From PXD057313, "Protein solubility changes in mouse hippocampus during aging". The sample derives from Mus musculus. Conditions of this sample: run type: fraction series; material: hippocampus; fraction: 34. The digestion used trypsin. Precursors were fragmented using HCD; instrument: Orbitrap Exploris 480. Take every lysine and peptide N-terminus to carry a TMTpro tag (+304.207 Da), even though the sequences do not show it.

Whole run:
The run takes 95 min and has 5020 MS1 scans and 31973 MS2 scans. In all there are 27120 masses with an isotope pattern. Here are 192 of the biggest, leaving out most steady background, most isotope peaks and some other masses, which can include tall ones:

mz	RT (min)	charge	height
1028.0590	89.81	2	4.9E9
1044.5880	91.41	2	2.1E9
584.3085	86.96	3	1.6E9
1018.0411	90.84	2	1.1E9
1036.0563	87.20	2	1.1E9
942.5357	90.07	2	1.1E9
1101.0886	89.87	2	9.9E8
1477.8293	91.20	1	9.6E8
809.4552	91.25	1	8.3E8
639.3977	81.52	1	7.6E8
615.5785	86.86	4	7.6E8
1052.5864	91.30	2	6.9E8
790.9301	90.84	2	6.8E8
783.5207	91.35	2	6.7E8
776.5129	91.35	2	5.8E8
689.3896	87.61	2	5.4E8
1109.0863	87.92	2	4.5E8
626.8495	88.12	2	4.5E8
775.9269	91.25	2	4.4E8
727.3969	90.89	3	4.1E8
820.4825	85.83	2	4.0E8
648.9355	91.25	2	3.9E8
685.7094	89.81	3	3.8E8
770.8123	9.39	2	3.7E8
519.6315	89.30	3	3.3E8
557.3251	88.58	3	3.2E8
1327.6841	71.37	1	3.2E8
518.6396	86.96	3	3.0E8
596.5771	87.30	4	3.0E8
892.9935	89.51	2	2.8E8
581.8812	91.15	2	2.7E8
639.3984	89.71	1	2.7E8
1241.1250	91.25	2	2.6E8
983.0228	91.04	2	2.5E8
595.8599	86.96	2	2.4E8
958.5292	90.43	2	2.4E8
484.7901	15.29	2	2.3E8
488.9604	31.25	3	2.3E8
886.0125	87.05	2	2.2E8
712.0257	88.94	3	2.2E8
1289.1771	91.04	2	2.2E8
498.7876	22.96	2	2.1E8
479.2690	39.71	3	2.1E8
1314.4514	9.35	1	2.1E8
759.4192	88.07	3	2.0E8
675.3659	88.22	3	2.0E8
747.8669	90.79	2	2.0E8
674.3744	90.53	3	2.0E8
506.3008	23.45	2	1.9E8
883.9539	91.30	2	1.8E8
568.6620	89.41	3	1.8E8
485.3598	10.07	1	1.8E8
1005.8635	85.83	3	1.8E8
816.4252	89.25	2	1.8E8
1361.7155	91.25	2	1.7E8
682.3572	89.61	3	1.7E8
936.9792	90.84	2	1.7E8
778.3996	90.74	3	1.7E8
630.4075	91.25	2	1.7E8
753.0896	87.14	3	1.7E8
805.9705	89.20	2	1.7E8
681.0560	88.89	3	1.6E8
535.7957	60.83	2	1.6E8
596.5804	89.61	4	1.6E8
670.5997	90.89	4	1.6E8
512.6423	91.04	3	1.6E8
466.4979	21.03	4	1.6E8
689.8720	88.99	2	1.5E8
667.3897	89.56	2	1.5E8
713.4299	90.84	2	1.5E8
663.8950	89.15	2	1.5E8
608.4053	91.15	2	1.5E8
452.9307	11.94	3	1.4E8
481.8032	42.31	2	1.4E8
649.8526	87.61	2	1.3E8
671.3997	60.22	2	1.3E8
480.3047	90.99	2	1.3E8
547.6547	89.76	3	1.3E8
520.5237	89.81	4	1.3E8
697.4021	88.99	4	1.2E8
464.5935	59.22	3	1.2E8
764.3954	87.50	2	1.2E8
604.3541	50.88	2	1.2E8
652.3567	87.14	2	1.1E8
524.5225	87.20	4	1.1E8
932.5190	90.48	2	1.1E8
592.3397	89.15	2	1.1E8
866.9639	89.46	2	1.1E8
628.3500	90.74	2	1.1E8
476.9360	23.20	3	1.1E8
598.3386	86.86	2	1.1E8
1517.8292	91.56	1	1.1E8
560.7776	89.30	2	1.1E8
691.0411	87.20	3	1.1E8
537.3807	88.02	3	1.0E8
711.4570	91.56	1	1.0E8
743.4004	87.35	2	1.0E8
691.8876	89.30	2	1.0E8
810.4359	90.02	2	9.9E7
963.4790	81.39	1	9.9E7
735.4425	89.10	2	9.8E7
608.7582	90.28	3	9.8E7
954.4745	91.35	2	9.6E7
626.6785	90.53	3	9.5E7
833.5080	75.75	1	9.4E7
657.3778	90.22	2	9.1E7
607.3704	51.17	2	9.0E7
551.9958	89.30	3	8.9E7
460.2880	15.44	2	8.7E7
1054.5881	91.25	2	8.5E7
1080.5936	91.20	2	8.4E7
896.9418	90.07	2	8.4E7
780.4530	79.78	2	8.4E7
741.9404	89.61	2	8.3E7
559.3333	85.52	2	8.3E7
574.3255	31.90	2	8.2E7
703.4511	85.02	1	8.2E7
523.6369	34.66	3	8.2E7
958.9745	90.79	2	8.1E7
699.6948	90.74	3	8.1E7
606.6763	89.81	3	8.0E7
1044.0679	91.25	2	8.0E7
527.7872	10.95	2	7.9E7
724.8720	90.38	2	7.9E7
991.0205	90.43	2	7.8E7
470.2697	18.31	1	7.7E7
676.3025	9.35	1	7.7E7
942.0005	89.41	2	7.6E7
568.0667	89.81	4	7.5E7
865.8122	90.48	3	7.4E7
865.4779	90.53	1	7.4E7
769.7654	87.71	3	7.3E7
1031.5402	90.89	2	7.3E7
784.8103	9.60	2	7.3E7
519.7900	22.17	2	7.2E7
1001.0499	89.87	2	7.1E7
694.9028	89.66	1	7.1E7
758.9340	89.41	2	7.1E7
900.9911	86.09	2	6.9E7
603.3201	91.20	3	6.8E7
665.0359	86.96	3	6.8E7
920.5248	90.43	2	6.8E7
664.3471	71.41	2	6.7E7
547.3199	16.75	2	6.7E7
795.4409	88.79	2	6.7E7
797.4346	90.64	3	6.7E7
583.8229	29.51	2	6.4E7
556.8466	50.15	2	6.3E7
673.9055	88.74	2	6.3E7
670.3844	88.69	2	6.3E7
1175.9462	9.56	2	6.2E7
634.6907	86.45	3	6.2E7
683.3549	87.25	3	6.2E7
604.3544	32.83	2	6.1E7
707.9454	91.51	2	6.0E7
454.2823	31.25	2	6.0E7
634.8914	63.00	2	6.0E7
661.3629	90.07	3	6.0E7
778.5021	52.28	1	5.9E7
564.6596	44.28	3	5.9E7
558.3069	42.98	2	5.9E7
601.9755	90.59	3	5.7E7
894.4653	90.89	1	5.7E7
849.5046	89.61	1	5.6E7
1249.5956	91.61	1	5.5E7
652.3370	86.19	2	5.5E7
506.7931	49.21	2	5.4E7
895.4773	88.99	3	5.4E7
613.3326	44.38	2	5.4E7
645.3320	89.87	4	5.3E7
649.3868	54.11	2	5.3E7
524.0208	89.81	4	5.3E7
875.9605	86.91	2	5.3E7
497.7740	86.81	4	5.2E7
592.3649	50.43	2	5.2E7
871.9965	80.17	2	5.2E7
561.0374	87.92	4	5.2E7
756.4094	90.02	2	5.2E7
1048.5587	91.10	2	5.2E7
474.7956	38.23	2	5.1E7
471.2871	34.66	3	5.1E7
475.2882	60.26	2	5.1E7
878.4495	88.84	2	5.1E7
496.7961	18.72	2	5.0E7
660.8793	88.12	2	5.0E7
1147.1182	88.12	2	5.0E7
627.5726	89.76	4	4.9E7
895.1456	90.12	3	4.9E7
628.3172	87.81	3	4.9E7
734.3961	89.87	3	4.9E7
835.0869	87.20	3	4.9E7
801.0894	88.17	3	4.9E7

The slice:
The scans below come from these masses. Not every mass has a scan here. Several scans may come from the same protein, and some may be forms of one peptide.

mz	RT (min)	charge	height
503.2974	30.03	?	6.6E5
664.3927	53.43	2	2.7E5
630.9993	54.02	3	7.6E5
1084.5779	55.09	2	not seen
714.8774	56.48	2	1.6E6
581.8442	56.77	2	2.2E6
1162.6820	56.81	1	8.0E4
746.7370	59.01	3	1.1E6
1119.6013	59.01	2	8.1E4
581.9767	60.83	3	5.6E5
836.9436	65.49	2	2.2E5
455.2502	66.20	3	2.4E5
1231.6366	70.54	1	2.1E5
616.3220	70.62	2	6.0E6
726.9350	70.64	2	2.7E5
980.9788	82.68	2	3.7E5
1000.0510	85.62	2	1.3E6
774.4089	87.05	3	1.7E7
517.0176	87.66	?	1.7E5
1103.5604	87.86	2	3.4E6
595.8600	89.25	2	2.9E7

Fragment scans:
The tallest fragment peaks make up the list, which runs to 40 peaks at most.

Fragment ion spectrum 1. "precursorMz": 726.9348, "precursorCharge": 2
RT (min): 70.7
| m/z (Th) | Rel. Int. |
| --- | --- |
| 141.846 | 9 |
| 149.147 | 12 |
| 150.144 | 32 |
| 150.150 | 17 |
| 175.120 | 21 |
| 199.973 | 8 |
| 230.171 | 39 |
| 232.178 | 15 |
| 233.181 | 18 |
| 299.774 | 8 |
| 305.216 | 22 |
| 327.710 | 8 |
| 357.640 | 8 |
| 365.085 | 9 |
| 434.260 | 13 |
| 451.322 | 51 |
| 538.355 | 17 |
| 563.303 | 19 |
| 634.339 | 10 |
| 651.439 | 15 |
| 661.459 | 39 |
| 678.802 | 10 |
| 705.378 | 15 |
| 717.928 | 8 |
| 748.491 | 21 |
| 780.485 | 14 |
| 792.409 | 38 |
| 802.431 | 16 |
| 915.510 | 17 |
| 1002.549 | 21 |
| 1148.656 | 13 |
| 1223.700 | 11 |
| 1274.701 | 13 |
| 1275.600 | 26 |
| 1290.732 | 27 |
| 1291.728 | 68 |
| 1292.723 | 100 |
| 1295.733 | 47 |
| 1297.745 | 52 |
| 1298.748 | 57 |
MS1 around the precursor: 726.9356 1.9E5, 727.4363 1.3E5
Best match: EEAASPLK
ID confidence: 99%
From: Arginine-glutamic acid dipeptide repeats protein (Rere, Q80TZ9)
Labelled peaks:
- y1 +K, 451.322
- y3 +PL, 661.459
- y4 +S, 748.491
- b1 +E, 434.260
- b2 +E, 563.303
- b3 +A, 634.339
- b4 +A, 705.378
- b5 +S, 792.409
- b7 +PL, 1002.549
- prec-H2O^2, 717.928
- whole tag, 305.216

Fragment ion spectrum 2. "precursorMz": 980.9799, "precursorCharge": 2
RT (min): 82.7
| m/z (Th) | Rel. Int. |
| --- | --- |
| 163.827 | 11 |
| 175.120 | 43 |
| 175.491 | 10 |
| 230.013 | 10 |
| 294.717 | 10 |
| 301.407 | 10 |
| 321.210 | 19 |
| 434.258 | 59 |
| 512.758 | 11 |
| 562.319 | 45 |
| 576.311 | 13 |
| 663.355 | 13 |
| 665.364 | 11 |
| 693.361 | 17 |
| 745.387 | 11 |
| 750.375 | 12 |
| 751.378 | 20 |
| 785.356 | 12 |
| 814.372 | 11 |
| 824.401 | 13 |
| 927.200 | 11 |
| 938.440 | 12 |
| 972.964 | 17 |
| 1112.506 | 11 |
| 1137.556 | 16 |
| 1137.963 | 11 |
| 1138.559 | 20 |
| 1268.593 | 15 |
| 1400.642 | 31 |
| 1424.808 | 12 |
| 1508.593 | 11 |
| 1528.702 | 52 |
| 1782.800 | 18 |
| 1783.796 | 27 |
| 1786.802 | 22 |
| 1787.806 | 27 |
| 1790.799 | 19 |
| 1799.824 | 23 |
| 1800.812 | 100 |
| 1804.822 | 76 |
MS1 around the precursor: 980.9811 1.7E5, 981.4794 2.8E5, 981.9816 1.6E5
Best match: EQMMNSSVSSGSGSLR
ID confidence: 99%
From: Discs large MAGUK scaffold protein 1 (Dlg1, D3Z3B8)
Labelled peaks:
- y1 +R, 175.120
- y6, 576.311
- y8 +SS, 750.375
- y12, 1137.556
- y13 +M, 1268.593
- b1 +E, 434.258
- b2 +Q, 562.319
- b3 +M, 693.361
- b4 +M, 824.401
- b5 +N, 938.440
- b7 +SS, 1112.506
- a3, 665.364
- y12+i, 1138.559

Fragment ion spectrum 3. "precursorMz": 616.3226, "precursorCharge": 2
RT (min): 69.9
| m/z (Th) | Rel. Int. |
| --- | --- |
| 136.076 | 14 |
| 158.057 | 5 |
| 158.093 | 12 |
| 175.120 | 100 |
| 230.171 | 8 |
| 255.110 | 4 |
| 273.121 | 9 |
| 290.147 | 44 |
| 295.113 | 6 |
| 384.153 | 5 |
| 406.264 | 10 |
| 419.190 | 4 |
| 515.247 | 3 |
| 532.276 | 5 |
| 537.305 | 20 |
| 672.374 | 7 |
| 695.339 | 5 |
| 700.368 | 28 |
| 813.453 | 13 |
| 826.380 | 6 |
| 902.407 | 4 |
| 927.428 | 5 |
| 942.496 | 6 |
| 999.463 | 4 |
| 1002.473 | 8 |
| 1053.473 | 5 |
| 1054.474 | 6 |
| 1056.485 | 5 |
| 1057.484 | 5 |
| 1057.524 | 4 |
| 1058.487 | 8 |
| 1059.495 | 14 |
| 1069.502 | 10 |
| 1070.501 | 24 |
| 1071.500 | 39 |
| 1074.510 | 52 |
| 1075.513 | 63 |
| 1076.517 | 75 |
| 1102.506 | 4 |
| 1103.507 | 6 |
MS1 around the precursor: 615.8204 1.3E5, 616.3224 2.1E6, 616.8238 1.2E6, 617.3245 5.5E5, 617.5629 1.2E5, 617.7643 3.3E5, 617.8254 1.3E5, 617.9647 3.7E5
Best match: TMYLEDR
ID confidence: 99%
From: Ras-related protein Rab-6A (Rab6a, P35279) (or a close relative)
Labelled peaks:
- y1 +R, 175.120
- y2 +D, 290.147
- y3 +E, 419.190
- y4 +L, 532.276
- y5 +Y, 695.339
- y6 +M, 826.380
- b1 +T, 406.264
- b2 +M, 537.305
- b3 +Y, 700.368
- b4 +L, 813.453
- b5 +E, 942.496
- b6 +D, 1057.524
- y1-NH3, 158.093
- y2-NH3, 273.121
- y4-NH3, 515.247
- a3, 672.374
- int. MY, 295.113
- Imm-Y, 136.076

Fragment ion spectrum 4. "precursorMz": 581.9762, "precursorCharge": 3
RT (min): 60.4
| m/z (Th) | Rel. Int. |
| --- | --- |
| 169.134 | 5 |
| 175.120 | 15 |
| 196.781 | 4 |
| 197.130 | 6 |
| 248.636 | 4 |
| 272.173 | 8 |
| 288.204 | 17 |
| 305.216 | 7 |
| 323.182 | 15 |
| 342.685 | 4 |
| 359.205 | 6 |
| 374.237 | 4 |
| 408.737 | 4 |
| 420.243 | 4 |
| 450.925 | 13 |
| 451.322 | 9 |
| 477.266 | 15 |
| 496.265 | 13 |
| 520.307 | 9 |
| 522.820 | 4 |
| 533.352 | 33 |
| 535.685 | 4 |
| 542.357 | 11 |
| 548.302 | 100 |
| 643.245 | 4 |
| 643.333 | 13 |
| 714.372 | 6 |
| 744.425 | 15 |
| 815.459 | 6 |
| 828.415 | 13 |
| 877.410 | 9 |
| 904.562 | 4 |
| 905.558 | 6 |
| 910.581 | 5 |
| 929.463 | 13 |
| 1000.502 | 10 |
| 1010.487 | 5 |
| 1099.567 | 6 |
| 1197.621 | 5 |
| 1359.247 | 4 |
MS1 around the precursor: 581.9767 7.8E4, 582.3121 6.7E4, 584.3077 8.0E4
Best match: DGAPVATNAFHSPR
ID confidence: 99%
From: GPI-anchor transamidase component PIGS (Pigs, Q6PD26)
Labelled peaks:
- y1 +R, 175.120
- y2 +P, 272.173
- y3 +S, 359.205
- y4 +H, 496.265
- y4^2, 248.636
- y5 +F, 643.333
- y6 +A, 714.372
- y7 +N, 828.415
- y8 +T, 929.463
- y9 +A, 1000.502
- y10 +V, 1099.567
- b1 +D, 420.243
- b2 +G, 477.266
- b3 +A, 548.302
- b5 +PV, 744.425
- b6 +A, 815.459
- a3, 520.307
- int. PV-CO, 169.134
- int. PV, 197.130
- whole tag, 305.216

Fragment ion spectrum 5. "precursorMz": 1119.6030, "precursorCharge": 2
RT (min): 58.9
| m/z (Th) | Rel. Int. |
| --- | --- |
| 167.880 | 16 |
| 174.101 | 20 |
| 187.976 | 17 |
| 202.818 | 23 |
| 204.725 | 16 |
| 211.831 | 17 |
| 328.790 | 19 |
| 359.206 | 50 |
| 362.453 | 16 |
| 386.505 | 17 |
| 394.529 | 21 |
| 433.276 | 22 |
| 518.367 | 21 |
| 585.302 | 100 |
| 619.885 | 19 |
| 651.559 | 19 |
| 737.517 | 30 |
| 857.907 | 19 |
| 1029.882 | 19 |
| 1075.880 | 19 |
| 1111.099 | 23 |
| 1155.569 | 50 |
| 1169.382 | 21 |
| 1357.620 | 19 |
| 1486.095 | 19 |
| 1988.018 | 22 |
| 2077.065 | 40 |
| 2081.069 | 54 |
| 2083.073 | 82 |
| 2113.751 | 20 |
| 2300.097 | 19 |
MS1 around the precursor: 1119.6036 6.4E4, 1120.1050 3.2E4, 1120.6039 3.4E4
Best match: KGSSDELQAEPEPSR
ID confidence: 90%
From: Discs large MAGUK scaffold protein 1 (Dlg1, D3Z3B8)
Labelled peaks:
- y3 +PSR, 359.206
- y5 +PE, 585.302
- y10, 1155.569
- y12 +SD, 1357.620
- b1 +K, 737.517

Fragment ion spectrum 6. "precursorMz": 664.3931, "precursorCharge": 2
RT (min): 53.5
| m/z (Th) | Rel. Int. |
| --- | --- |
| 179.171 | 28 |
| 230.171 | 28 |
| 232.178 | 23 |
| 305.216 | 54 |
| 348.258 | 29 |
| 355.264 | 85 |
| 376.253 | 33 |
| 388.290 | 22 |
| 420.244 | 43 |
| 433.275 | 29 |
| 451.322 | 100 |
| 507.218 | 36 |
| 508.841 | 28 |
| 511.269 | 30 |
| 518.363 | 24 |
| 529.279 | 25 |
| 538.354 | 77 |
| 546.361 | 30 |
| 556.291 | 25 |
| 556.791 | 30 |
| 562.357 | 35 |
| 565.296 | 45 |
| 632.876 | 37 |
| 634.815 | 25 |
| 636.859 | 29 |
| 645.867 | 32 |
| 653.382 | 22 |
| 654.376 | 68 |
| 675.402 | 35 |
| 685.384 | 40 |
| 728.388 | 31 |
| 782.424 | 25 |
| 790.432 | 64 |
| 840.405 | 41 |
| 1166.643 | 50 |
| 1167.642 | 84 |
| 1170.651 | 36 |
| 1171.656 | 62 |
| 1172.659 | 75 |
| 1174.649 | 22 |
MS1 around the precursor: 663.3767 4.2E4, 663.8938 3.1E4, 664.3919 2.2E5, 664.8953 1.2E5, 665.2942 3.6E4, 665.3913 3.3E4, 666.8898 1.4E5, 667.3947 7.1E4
Best match: AGIEDSK
ID confidence: 99%
From: PCI domain-containing protein 2 (Pcid2, Q8BFV2)
Labelled peaks:
- y1 +K, 451.322
- y2 +S, 538.354
- y3 +D, 653.382
- y4 +E, 782.424
- b1 +A, 376.253
- b2 +G, 433.275
- b3 +I, 546.361
- b4 +E, 675.402
- b5 +D, 790.432
- a1, 348.258
- a3, 518.363
- whole tag, 305.216

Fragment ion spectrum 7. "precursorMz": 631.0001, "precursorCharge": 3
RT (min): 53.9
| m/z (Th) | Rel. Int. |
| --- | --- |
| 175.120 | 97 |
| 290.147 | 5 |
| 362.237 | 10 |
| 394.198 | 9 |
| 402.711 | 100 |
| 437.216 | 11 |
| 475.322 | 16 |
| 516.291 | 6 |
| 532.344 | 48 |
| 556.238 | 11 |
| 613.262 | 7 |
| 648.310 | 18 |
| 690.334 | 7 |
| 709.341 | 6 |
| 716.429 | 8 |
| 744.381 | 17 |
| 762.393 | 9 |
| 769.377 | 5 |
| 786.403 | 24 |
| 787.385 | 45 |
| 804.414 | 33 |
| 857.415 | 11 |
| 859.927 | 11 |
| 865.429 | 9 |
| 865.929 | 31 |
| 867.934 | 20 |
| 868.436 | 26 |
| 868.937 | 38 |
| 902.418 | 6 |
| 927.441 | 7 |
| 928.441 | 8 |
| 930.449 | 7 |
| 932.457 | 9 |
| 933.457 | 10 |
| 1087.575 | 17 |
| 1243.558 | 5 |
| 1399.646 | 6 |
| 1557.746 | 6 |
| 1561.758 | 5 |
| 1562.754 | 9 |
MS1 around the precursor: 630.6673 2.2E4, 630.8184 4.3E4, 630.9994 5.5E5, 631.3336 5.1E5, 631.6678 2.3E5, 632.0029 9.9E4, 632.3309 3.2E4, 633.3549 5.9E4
Best match: GLGPSQQDPNRFDR
ID confidence: 99%
From: Transient receptor potential cation channel subfamily V member 2 (Trpv2, Q9WTR1)
Labelled peaks:
- y1 +R, 175.120
- y2 +D, 290.147
- y3 +F, 437.216
- y6 +PNR, 804.414
- y6^2, 402.711
- b1 +G, 362.237
- b2 +L, 475.322
- b3 +G, 532.344
- b5 +PS, 716.429
- b8 +QQD, 1087.575
- y5-NH3, 690.334
- y6-H2O, 786.403
- y6-NH3, 787.385
- y6-NH3^2, 394.198
- y7-NH3, 902.418
- y12-NH3, 1399.646
- int. PSQQD, 556.238

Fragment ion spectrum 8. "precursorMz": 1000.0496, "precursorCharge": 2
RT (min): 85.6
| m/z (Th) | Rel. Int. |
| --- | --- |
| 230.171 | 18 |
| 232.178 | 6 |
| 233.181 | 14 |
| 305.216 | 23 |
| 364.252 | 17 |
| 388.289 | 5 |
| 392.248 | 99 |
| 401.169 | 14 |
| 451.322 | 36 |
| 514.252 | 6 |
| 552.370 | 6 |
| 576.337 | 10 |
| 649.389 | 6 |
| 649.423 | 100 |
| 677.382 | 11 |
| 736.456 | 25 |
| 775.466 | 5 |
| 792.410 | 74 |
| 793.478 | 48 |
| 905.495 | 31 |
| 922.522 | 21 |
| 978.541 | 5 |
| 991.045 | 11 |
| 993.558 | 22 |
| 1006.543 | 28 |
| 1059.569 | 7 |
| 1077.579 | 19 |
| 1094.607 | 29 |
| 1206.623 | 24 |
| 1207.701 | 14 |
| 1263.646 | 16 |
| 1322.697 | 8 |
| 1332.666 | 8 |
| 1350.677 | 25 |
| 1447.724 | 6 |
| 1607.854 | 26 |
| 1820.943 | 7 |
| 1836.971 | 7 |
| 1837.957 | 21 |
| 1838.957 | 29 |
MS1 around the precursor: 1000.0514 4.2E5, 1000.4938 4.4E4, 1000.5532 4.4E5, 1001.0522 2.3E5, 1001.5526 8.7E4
Best match: SPSTDITAEGSPTK
ID confidence: 99%
From: Potassium voltage-gated channel subfamily KQT member 5 (Kcnq5, Q9JK45)
Labelled peaks:
- y1 +K, 451.322
- y2 +T, 552.370
- y3 +P, 649.423
- y4 +S, 736.456
- y5 +G, 793.478
- y6 +E, 922.522
- y7 +A, 993.558
- y8 +T, 1094.607
- y9 +I, 1207.701
- y13, 1607.854
- b1 +S, 392.248
- b3 +PS, 576.337
- b4 +T, 677.382
- b5 +D, 792.410
- b6 +I, 905.495
- b7 +T, 1006.543
- b8 +A, 1077.579
- b9 +E, 1206.623
- b10 +G, 1263.646
- b11 +S, 1350.677
- b12 +P, 1447.724
- y5-H2O, 775.466
- b8-H2O, 1059.569
- b11-H2O, 1332.666
- a1, 364.252
- a4, 649.389
- a7, 978.541
- prec-H2O^2, 991.045
- int. PSTD, 401.169
- int. PSTDI, 514.252
- whole tag, 305.216

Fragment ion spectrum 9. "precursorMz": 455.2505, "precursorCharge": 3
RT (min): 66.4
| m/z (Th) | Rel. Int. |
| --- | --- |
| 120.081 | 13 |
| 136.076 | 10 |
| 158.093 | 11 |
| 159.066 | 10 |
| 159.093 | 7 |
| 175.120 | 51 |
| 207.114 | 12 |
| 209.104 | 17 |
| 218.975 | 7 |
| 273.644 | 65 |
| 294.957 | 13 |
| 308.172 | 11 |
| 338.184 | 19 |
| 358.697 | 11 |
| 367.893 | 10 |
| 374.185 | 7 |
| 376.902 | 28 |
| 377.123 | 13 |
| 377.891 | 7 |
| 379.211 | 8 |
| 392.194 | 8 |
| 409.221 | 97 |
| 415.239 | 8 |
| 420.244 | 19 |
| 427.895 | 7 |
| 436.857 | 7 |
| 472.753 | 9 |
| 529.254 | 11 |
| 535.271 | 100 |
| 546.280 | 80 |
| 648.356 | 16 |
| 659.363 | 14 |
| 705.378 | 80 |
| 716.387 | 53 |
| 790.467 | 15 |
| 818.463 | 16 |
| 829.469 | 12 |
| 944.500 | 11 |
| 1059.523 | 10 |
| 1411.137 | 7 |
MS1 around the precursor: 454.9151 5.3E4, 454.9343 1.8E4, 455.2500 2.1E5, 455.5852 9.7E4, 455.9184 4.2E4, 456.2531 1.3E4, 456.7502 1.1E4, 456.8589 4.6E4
Best match: DDLGLHAYR
ID confidence: 99%
From: Protein sprouty homolog 2 (Spry2, Q9QXV8)
Labelled peaks:
- y1 +R, 175.120
- y2 +Y, 338.184
- y3 +A, 409.221
- y4 +H, 546.280
- y4^2, 273.644
- y5 +L, 659.363
- y6 +G, 716.387
- y6^2, 358.697
- y7 +L, 829.469
- y7^2, 415.239
- y8 +D, 944.500
- y8^2, 472.753
- b1 +D, 420.244
- b2 +D, 535.271
- b3 +L, 648.356
- b4 +G, 705.378
- b5 +L, 818.463
- y1-NH3, 158.093
- y3-NH3, 392.194
- y4-NH3, 529.254
- a5, 790.467
- int. HA, 209.104
- int. GLH, 308.172
- int. GLHA, 379.211
- Imm-Y, 136.076

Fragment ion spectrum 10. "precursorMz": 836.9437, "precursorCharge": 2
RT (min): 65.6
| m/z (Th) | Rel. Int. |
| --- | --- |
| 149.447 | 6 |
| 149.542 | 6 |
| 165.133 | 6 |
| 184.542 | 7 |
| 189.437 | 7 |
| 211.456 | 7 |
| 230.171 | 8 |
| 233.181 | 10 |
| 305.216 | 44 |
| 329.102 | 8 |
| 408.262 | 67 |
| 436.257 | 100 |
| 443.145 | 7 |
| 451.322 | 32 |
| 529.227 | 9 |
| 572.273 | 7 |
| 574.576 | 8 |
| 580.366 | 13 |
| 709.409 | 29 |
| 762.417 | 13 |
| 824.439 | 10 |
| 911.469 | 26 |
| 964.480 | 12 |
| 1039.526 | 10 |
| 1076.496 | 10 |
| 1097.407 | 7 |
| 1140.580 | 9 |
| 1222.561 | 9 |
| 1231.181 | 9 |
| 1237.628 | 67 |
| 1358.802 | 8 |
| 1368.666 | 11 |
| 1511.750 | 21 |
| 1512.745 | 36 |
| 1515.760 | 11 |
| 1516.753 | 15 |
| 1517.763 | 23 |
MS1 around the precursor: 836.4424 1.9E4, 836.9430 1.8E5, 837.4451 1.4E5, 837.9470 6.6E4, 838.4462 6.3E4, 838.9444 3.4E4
Best match: MPTQSDEEK
ID confidence: 99%
From: Metastasis-associated protein MTA3 (Mta3, Q924K8)
Labelled peaks:
- y1 +K, 451.322
- y2 +E, 580.366
- y3 +E, 709.409
- y4 +D, 824.439
- y5 +S, 911.469
- y6 +Q, 1039.526
- y7 +T, 1140.580
- y8 +P, 1237.628
- b1 +M, 436.257
- b4 +PTQ, 762.417
- b6 +SD, 964.480
- b8 +EE, 1222.561
- b7-NH3, 1076.496
- a1, 408.262
- int. PTQSD, 529.227
- whole tag, 305.216

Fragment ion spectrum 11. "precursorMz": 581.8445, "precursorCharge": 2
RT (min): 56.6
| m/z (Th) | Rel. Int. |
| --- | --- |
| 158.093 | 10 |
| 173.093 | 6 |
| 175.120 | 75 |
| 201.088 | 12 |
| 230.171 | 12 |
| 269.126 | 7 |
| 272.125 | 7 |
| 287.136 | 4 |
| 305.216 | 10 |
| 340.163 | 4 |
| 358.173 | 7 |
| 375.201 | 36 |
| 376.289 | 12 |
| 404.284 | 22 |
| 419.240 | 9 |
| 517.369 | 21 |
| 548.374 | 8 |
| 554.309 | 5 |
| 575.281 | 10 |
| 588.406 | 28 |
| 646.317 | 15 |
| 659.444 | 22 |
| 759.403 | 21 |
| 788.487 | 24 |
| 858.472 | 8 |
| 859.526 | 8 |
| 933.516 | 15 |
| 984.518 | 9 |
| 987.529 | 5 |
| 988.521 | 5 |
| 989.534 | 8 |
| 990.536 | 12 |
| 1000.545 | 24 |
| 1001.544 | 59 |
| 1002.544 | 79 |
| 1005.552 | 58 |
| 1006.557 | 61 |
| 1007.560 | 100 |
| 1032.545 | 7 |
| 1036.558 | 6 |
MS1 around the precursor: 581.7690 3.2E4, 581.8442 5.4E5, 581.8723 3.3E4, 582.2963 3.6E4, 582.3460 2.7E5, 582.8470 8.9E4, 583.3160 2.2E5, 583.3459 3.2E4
Best match: VLAAEAER
ID confidence: 99%
From: General transcription factor II-I (Gtf2i, Q9ESZ8)
Labelled peaks:
- y1 +R, 175.120
- y3 +AE, 375.201
- y5 +AE, 575.281
- y6 +A, 646.317
- y7 +L, 759.403
- b1 +V, 404.284
- b2 +L, 517.369
- b3 +A, 588.406
- b4 +A, 659.444
- b5 +E, 788.487
- b6 +A, 859.526
- y1-NH3, 158.093
- y2-NH3, 287.136
- y3-NH3, 358.173
- a1, 376.289
- int. AAE, 272.125
- whole tag, 305.216

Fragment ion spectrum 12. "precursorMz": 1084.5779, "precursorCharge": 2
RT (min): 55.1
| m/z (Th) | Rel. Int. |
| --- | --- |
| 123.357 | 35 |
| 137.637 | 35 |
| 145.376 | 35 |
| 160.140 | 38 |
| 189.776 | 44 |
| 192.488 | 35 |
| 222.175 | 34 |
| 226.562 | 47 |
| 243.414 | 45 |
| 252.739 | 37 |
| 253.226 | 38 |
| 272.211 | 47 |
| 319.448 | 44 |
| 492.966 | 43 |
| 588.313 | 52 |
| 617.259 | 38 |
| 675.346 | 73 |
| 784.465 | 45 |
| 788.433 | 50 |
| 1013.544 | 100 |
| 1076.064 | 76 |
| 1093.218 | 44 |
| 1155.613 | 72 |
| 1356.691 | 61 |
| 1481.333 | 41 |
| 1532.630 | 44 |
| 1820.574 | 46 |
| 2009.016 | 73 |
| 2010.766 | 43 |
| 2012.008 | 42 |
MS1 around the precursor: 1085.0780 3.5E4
Best match: LEQHSQQPQLSPATSGR
ID confidence: 90%
From: Torsin-1A-interacting protein 1 (Tor1aip1, Q921T2)
Labelled peaks:
- y6, 588.313
- y7 +S, 675.346
- y8 +L, 788.433
- y10 +PQ, 1013.544
- y13 +SQQ, 1356.691
- b7, 1155.613
- prec-NH3^2, 1076.064

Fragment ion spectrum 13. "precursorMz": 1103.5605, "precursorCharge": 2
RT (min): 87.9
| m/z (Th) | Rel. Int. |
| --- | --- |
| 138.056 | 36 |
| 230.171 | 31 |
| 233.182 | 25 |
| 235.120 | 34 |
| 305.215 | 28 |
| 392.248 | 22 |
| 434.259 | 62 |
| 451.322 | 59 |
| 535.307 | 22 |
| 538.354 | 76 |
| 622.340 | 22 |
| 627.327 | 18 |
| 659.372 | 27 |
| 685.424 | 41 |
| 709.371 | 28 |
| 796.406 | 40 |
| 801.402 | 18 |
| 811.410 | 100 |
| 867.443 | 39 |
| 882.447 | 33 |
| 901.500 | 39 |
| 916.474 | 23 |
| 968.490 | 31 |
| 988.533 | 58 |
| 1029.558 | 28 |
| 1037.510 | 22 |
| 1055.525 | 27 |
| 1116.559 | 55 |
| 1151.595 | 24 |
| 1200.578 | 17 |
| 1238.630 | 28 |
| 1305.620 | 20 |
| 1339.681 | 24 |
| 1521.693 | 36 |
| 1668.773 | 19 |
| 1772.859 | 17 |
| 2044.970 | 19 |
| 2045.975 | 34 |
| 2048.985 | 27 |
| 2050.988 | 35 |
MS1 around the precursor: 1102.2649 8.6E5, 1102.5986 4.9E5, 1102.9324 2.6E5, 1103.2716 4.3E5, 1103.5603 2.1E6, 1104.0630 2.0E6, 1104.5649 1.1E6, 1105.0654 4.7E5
Best match: ETSSSATSYSSEFSK
ID confidence: 99%
From: Exocyst complex component 7 (Exoc7, O35250)
Labelled peaks:
- y1 +K, 451.322
- y2 +S, 538.354
- y3 +F, 685.424
- y5 +SE, 901.500
- y6 +S, 988.533
- y7 +Y, 1151.595
- y8 +S, 1238.630
- y9 +T, 1339.681
- y14, 1772.859
- b1 +E, 434.259
- b2 +T, 535.307
- b3 +S, 622.340
- b4 +S, 709.371
- b5 +S, 796.406
- b6 +A, 867.443
- b7 +T, 968.490
- b8 +S, 1055.525
- b10 +YS, 1305.620
- b12 +SE, 1521.693
- b13 +F, 1668.773
- b8-H2O, 1037.510
- b9-H2O, 1200.578
- whole tag, 305.215

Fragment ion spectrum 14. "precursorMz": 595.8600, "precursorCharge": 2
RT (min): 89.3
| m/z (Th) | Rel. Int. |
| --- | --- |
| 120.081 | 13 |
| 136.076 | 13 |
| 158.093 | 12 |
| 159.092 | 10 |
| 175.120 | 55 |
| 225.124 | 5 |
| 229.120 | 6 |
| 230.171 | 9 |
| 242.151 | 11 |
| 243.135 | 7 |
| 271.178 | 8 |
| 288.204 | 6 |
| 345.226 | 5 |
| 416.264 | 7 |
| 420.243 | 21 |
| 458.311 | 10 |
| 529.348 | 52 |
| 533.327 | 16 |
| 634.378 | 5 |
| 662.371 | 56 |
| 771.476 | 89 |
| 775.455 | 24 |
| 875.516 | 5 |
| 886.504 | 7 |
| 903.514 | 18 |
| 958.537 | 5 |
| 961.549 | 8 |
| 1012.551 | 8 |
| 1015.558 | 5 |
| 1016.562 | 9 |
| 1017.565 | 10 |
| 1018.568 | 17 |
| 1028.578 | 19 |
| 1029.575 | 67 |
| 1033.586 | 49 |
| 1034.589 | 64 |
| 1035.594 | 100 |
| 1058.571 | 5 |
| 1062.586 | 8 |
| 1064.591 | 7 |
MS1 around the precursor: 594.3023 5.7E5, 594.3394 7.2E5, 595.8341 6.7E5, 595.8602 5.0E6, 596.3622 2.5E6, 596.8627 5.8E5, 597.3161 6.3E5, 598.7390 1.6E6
Best match: DIELQIR
ID confidence: 99%
From: Dynamin-1-like protein (Dnm1l, Q8K1M6)
Labelled peaks:
- y1 +R, 175.120
- y2 +I, 288.204
- y3 +Q, 416.264
- y4 +L, 529.348
- y6 +IE, 771.476
- b1 +D, 420.243
- b2 +I, 533.327
- b3 +E, 662.371
- b4 +L, 775.455
- b5 +Q, 903.514
- y1-NH3, 158.093
- y2-NH3, 271.178
- a3, 634.378
- a5, 875.516
- int. IE-H2O, 225.124
- int. LQ, 242.151
- int. IE, 243.135

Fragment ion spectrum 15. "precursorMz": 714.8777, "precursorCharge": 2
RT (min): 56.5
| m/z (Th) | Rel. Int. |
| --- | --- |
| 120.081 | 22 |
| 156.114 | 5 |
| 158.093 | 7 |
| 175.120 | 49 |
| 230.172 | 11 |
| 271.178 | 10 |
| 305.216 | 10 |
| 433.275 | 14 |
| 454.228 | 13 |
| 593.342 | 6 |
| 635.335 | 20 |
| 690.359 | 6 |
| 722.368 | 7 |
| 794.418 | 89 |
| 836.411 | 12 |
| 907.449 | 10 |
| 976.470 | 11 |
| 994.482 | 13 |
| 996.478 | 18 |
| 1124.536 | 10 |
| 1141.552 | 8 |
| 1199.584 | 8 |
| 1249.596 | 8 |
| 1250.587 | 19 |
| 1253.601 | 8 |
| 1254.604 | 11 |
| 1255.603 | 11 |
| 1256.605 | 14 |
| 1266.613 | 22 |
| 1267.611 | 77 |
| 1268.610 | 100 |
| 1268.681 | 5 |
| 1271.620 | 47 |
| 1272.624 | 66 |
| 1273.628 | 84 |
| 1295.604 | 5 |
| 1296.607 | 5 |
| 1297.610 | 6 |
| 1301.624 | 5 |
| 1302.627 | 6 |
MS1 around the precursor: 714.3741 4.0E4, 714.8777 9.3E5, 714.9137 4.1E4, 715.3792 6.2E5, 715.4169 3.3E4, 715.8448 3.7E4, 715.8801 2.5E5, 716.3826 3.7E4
Best match: QSDSNASFLR
ID confidence: 99%
From: a variant or close relative of Ankyrin-2 (Ank2, Q8C8R3)
Labelled peaks:
- y1 +R, 175.120
- y5, 593.342
- y7 +SN, 794.418
- y9 +SD, 996.478
- b1 +Q, 433.275
- b3 +SD, 635.335
- b4 +S, 722.368
- b5 +N, 836.411
- b6 +A, 907.449
- b7 +S, 994.482
- b8 +F, 1141.552
- y1-NH3, 158.093
- y2-NH3, 271.178
- y6-NH3, 690.359
- b7-H2O, 976.470
- Imm-F, 120.081
- whole tag, 305.216

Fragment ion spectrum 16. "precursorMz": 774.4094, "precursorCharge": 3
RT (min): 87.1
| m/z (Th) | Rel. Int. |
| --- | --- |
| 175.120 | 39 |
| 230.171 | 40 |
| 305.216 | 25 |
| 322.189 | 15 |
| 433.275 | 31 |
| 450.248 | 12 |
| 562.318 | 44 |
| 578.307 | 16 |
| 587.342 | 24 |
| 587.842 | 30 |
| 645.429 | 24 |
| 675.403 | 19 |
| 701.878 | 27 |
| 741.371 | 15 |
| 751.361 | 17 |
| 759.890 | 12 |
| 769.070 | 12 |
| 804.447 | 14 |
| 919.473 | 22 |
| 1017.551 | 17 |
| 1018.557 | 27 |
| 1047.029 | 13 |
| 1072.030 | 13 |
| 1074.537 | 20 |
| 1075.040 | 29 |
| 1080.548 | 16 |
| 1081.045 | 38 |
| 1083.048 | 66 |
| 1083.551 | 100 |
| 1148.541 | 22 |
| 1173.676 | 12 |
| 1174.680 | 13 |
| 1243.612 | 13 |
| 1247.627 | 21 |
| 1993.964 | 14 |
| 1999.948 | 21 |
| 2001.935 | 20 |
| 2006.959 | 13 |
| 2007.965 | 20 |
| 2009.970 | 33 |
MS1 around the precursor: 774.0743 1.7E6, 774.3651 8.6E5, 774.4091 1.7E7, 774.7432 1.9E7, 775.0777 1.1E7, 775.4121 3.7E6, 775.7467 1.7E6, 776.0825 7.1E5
Best match: QELEDNDKYQQFR
ID confidence: 99%
From: Ankyrin-2 (Ank2, Q8C8R3)
Labelled peaks:
- y1 +R, 175.120
- y2 +F, 322.189
- y3 +Q, 450.248
- y4 +Q, 578.307
- y5 +Y, 741.371
- y6 +K, 1173.676
- y6^2, 587.342
- y8^2 +ND, 701.878
- b1 +Q, 433.275
- b2 +E, 562.318
- b3 +L, 675.403
- b4 +E, 804.447
- b5 +D, 919.473
- b7 +ND, 1148.541
- whole tag, 305.216
- y6^2+i, 587.842
- y6+i, 1174.680

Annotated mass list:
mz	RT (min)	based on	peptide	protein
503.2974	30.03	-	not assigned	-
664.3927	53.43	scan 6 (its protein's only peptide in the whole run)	AGIEDSK	Pcid2 (rests on one peptide)
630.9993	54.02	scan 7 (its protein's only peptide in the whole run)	GLGPSQQDPNRFDR	Trpv2 (rests on one peptide)
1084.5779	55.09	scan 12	LEQHSQQPQLSPATSGR	Tor1aip1
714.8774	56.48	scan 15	QSDSNASFLR	a variant or close relative of Ank2
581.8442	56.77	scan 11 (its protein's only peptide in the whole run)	VLAAEAER	Gtf2i (rests on one peptide)
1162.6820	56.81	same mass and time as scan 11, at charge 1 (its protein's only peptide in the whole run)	VLAAEAER	Gtf2i (rests on one peptide)
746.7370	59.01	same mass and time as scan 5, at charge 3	KGSSDELQAEPEPSR	Dlg1
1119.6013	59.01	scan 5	KGSSDELQAEPEPSR	Dlg1
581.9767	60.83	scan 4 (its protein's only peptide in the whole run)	DGAPVATNAFHSPR	Pigs (rests on one peptide)
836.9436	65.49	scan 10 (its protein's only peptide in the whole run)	MPTQSDEEK	Mta3 (rests on one peptide)
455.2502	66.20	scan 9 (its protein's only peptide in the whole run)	DDLGLHAYR	Spry2 (rests on one peptide)
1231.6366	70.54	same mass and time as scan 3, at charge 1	TMYLEDR	Rab6a (or a close relative)
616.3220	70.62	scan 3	TMYLEDR	Rab6a (or a close relative)
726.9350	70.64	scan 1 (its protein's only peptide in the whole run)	EEAASPLK	Rere (rests on one peptide)
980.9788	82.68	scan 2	EQMMNSSVSSGSGSLR	Dlg1
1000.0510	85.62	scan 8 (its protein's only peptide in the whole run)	SPSTDITAEGSPTK	Kcnq5 (rests on one peptide)
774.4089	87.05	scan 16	QELEDNDKYQQFR	Ank2
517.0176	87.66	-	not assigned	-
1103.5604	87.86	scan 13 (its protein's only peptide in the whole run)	ETSSSATSYSSEFSK	Exoc7 (rests on one peptide)
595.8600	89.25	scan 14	DIELQIR	Dnm1l

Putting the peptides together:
- Scans 2 and 5: 2 peptides of Discs large MAGUK scaffold protein 1 (Dlg1, D3Z3B8). These scans cover residues 38-52 and 479-494 of its 834 residues.
- Scans 15 and 16: 2 peptides of Ankyrin-2 (Ank2, Q8C8R3) or of its close relatives.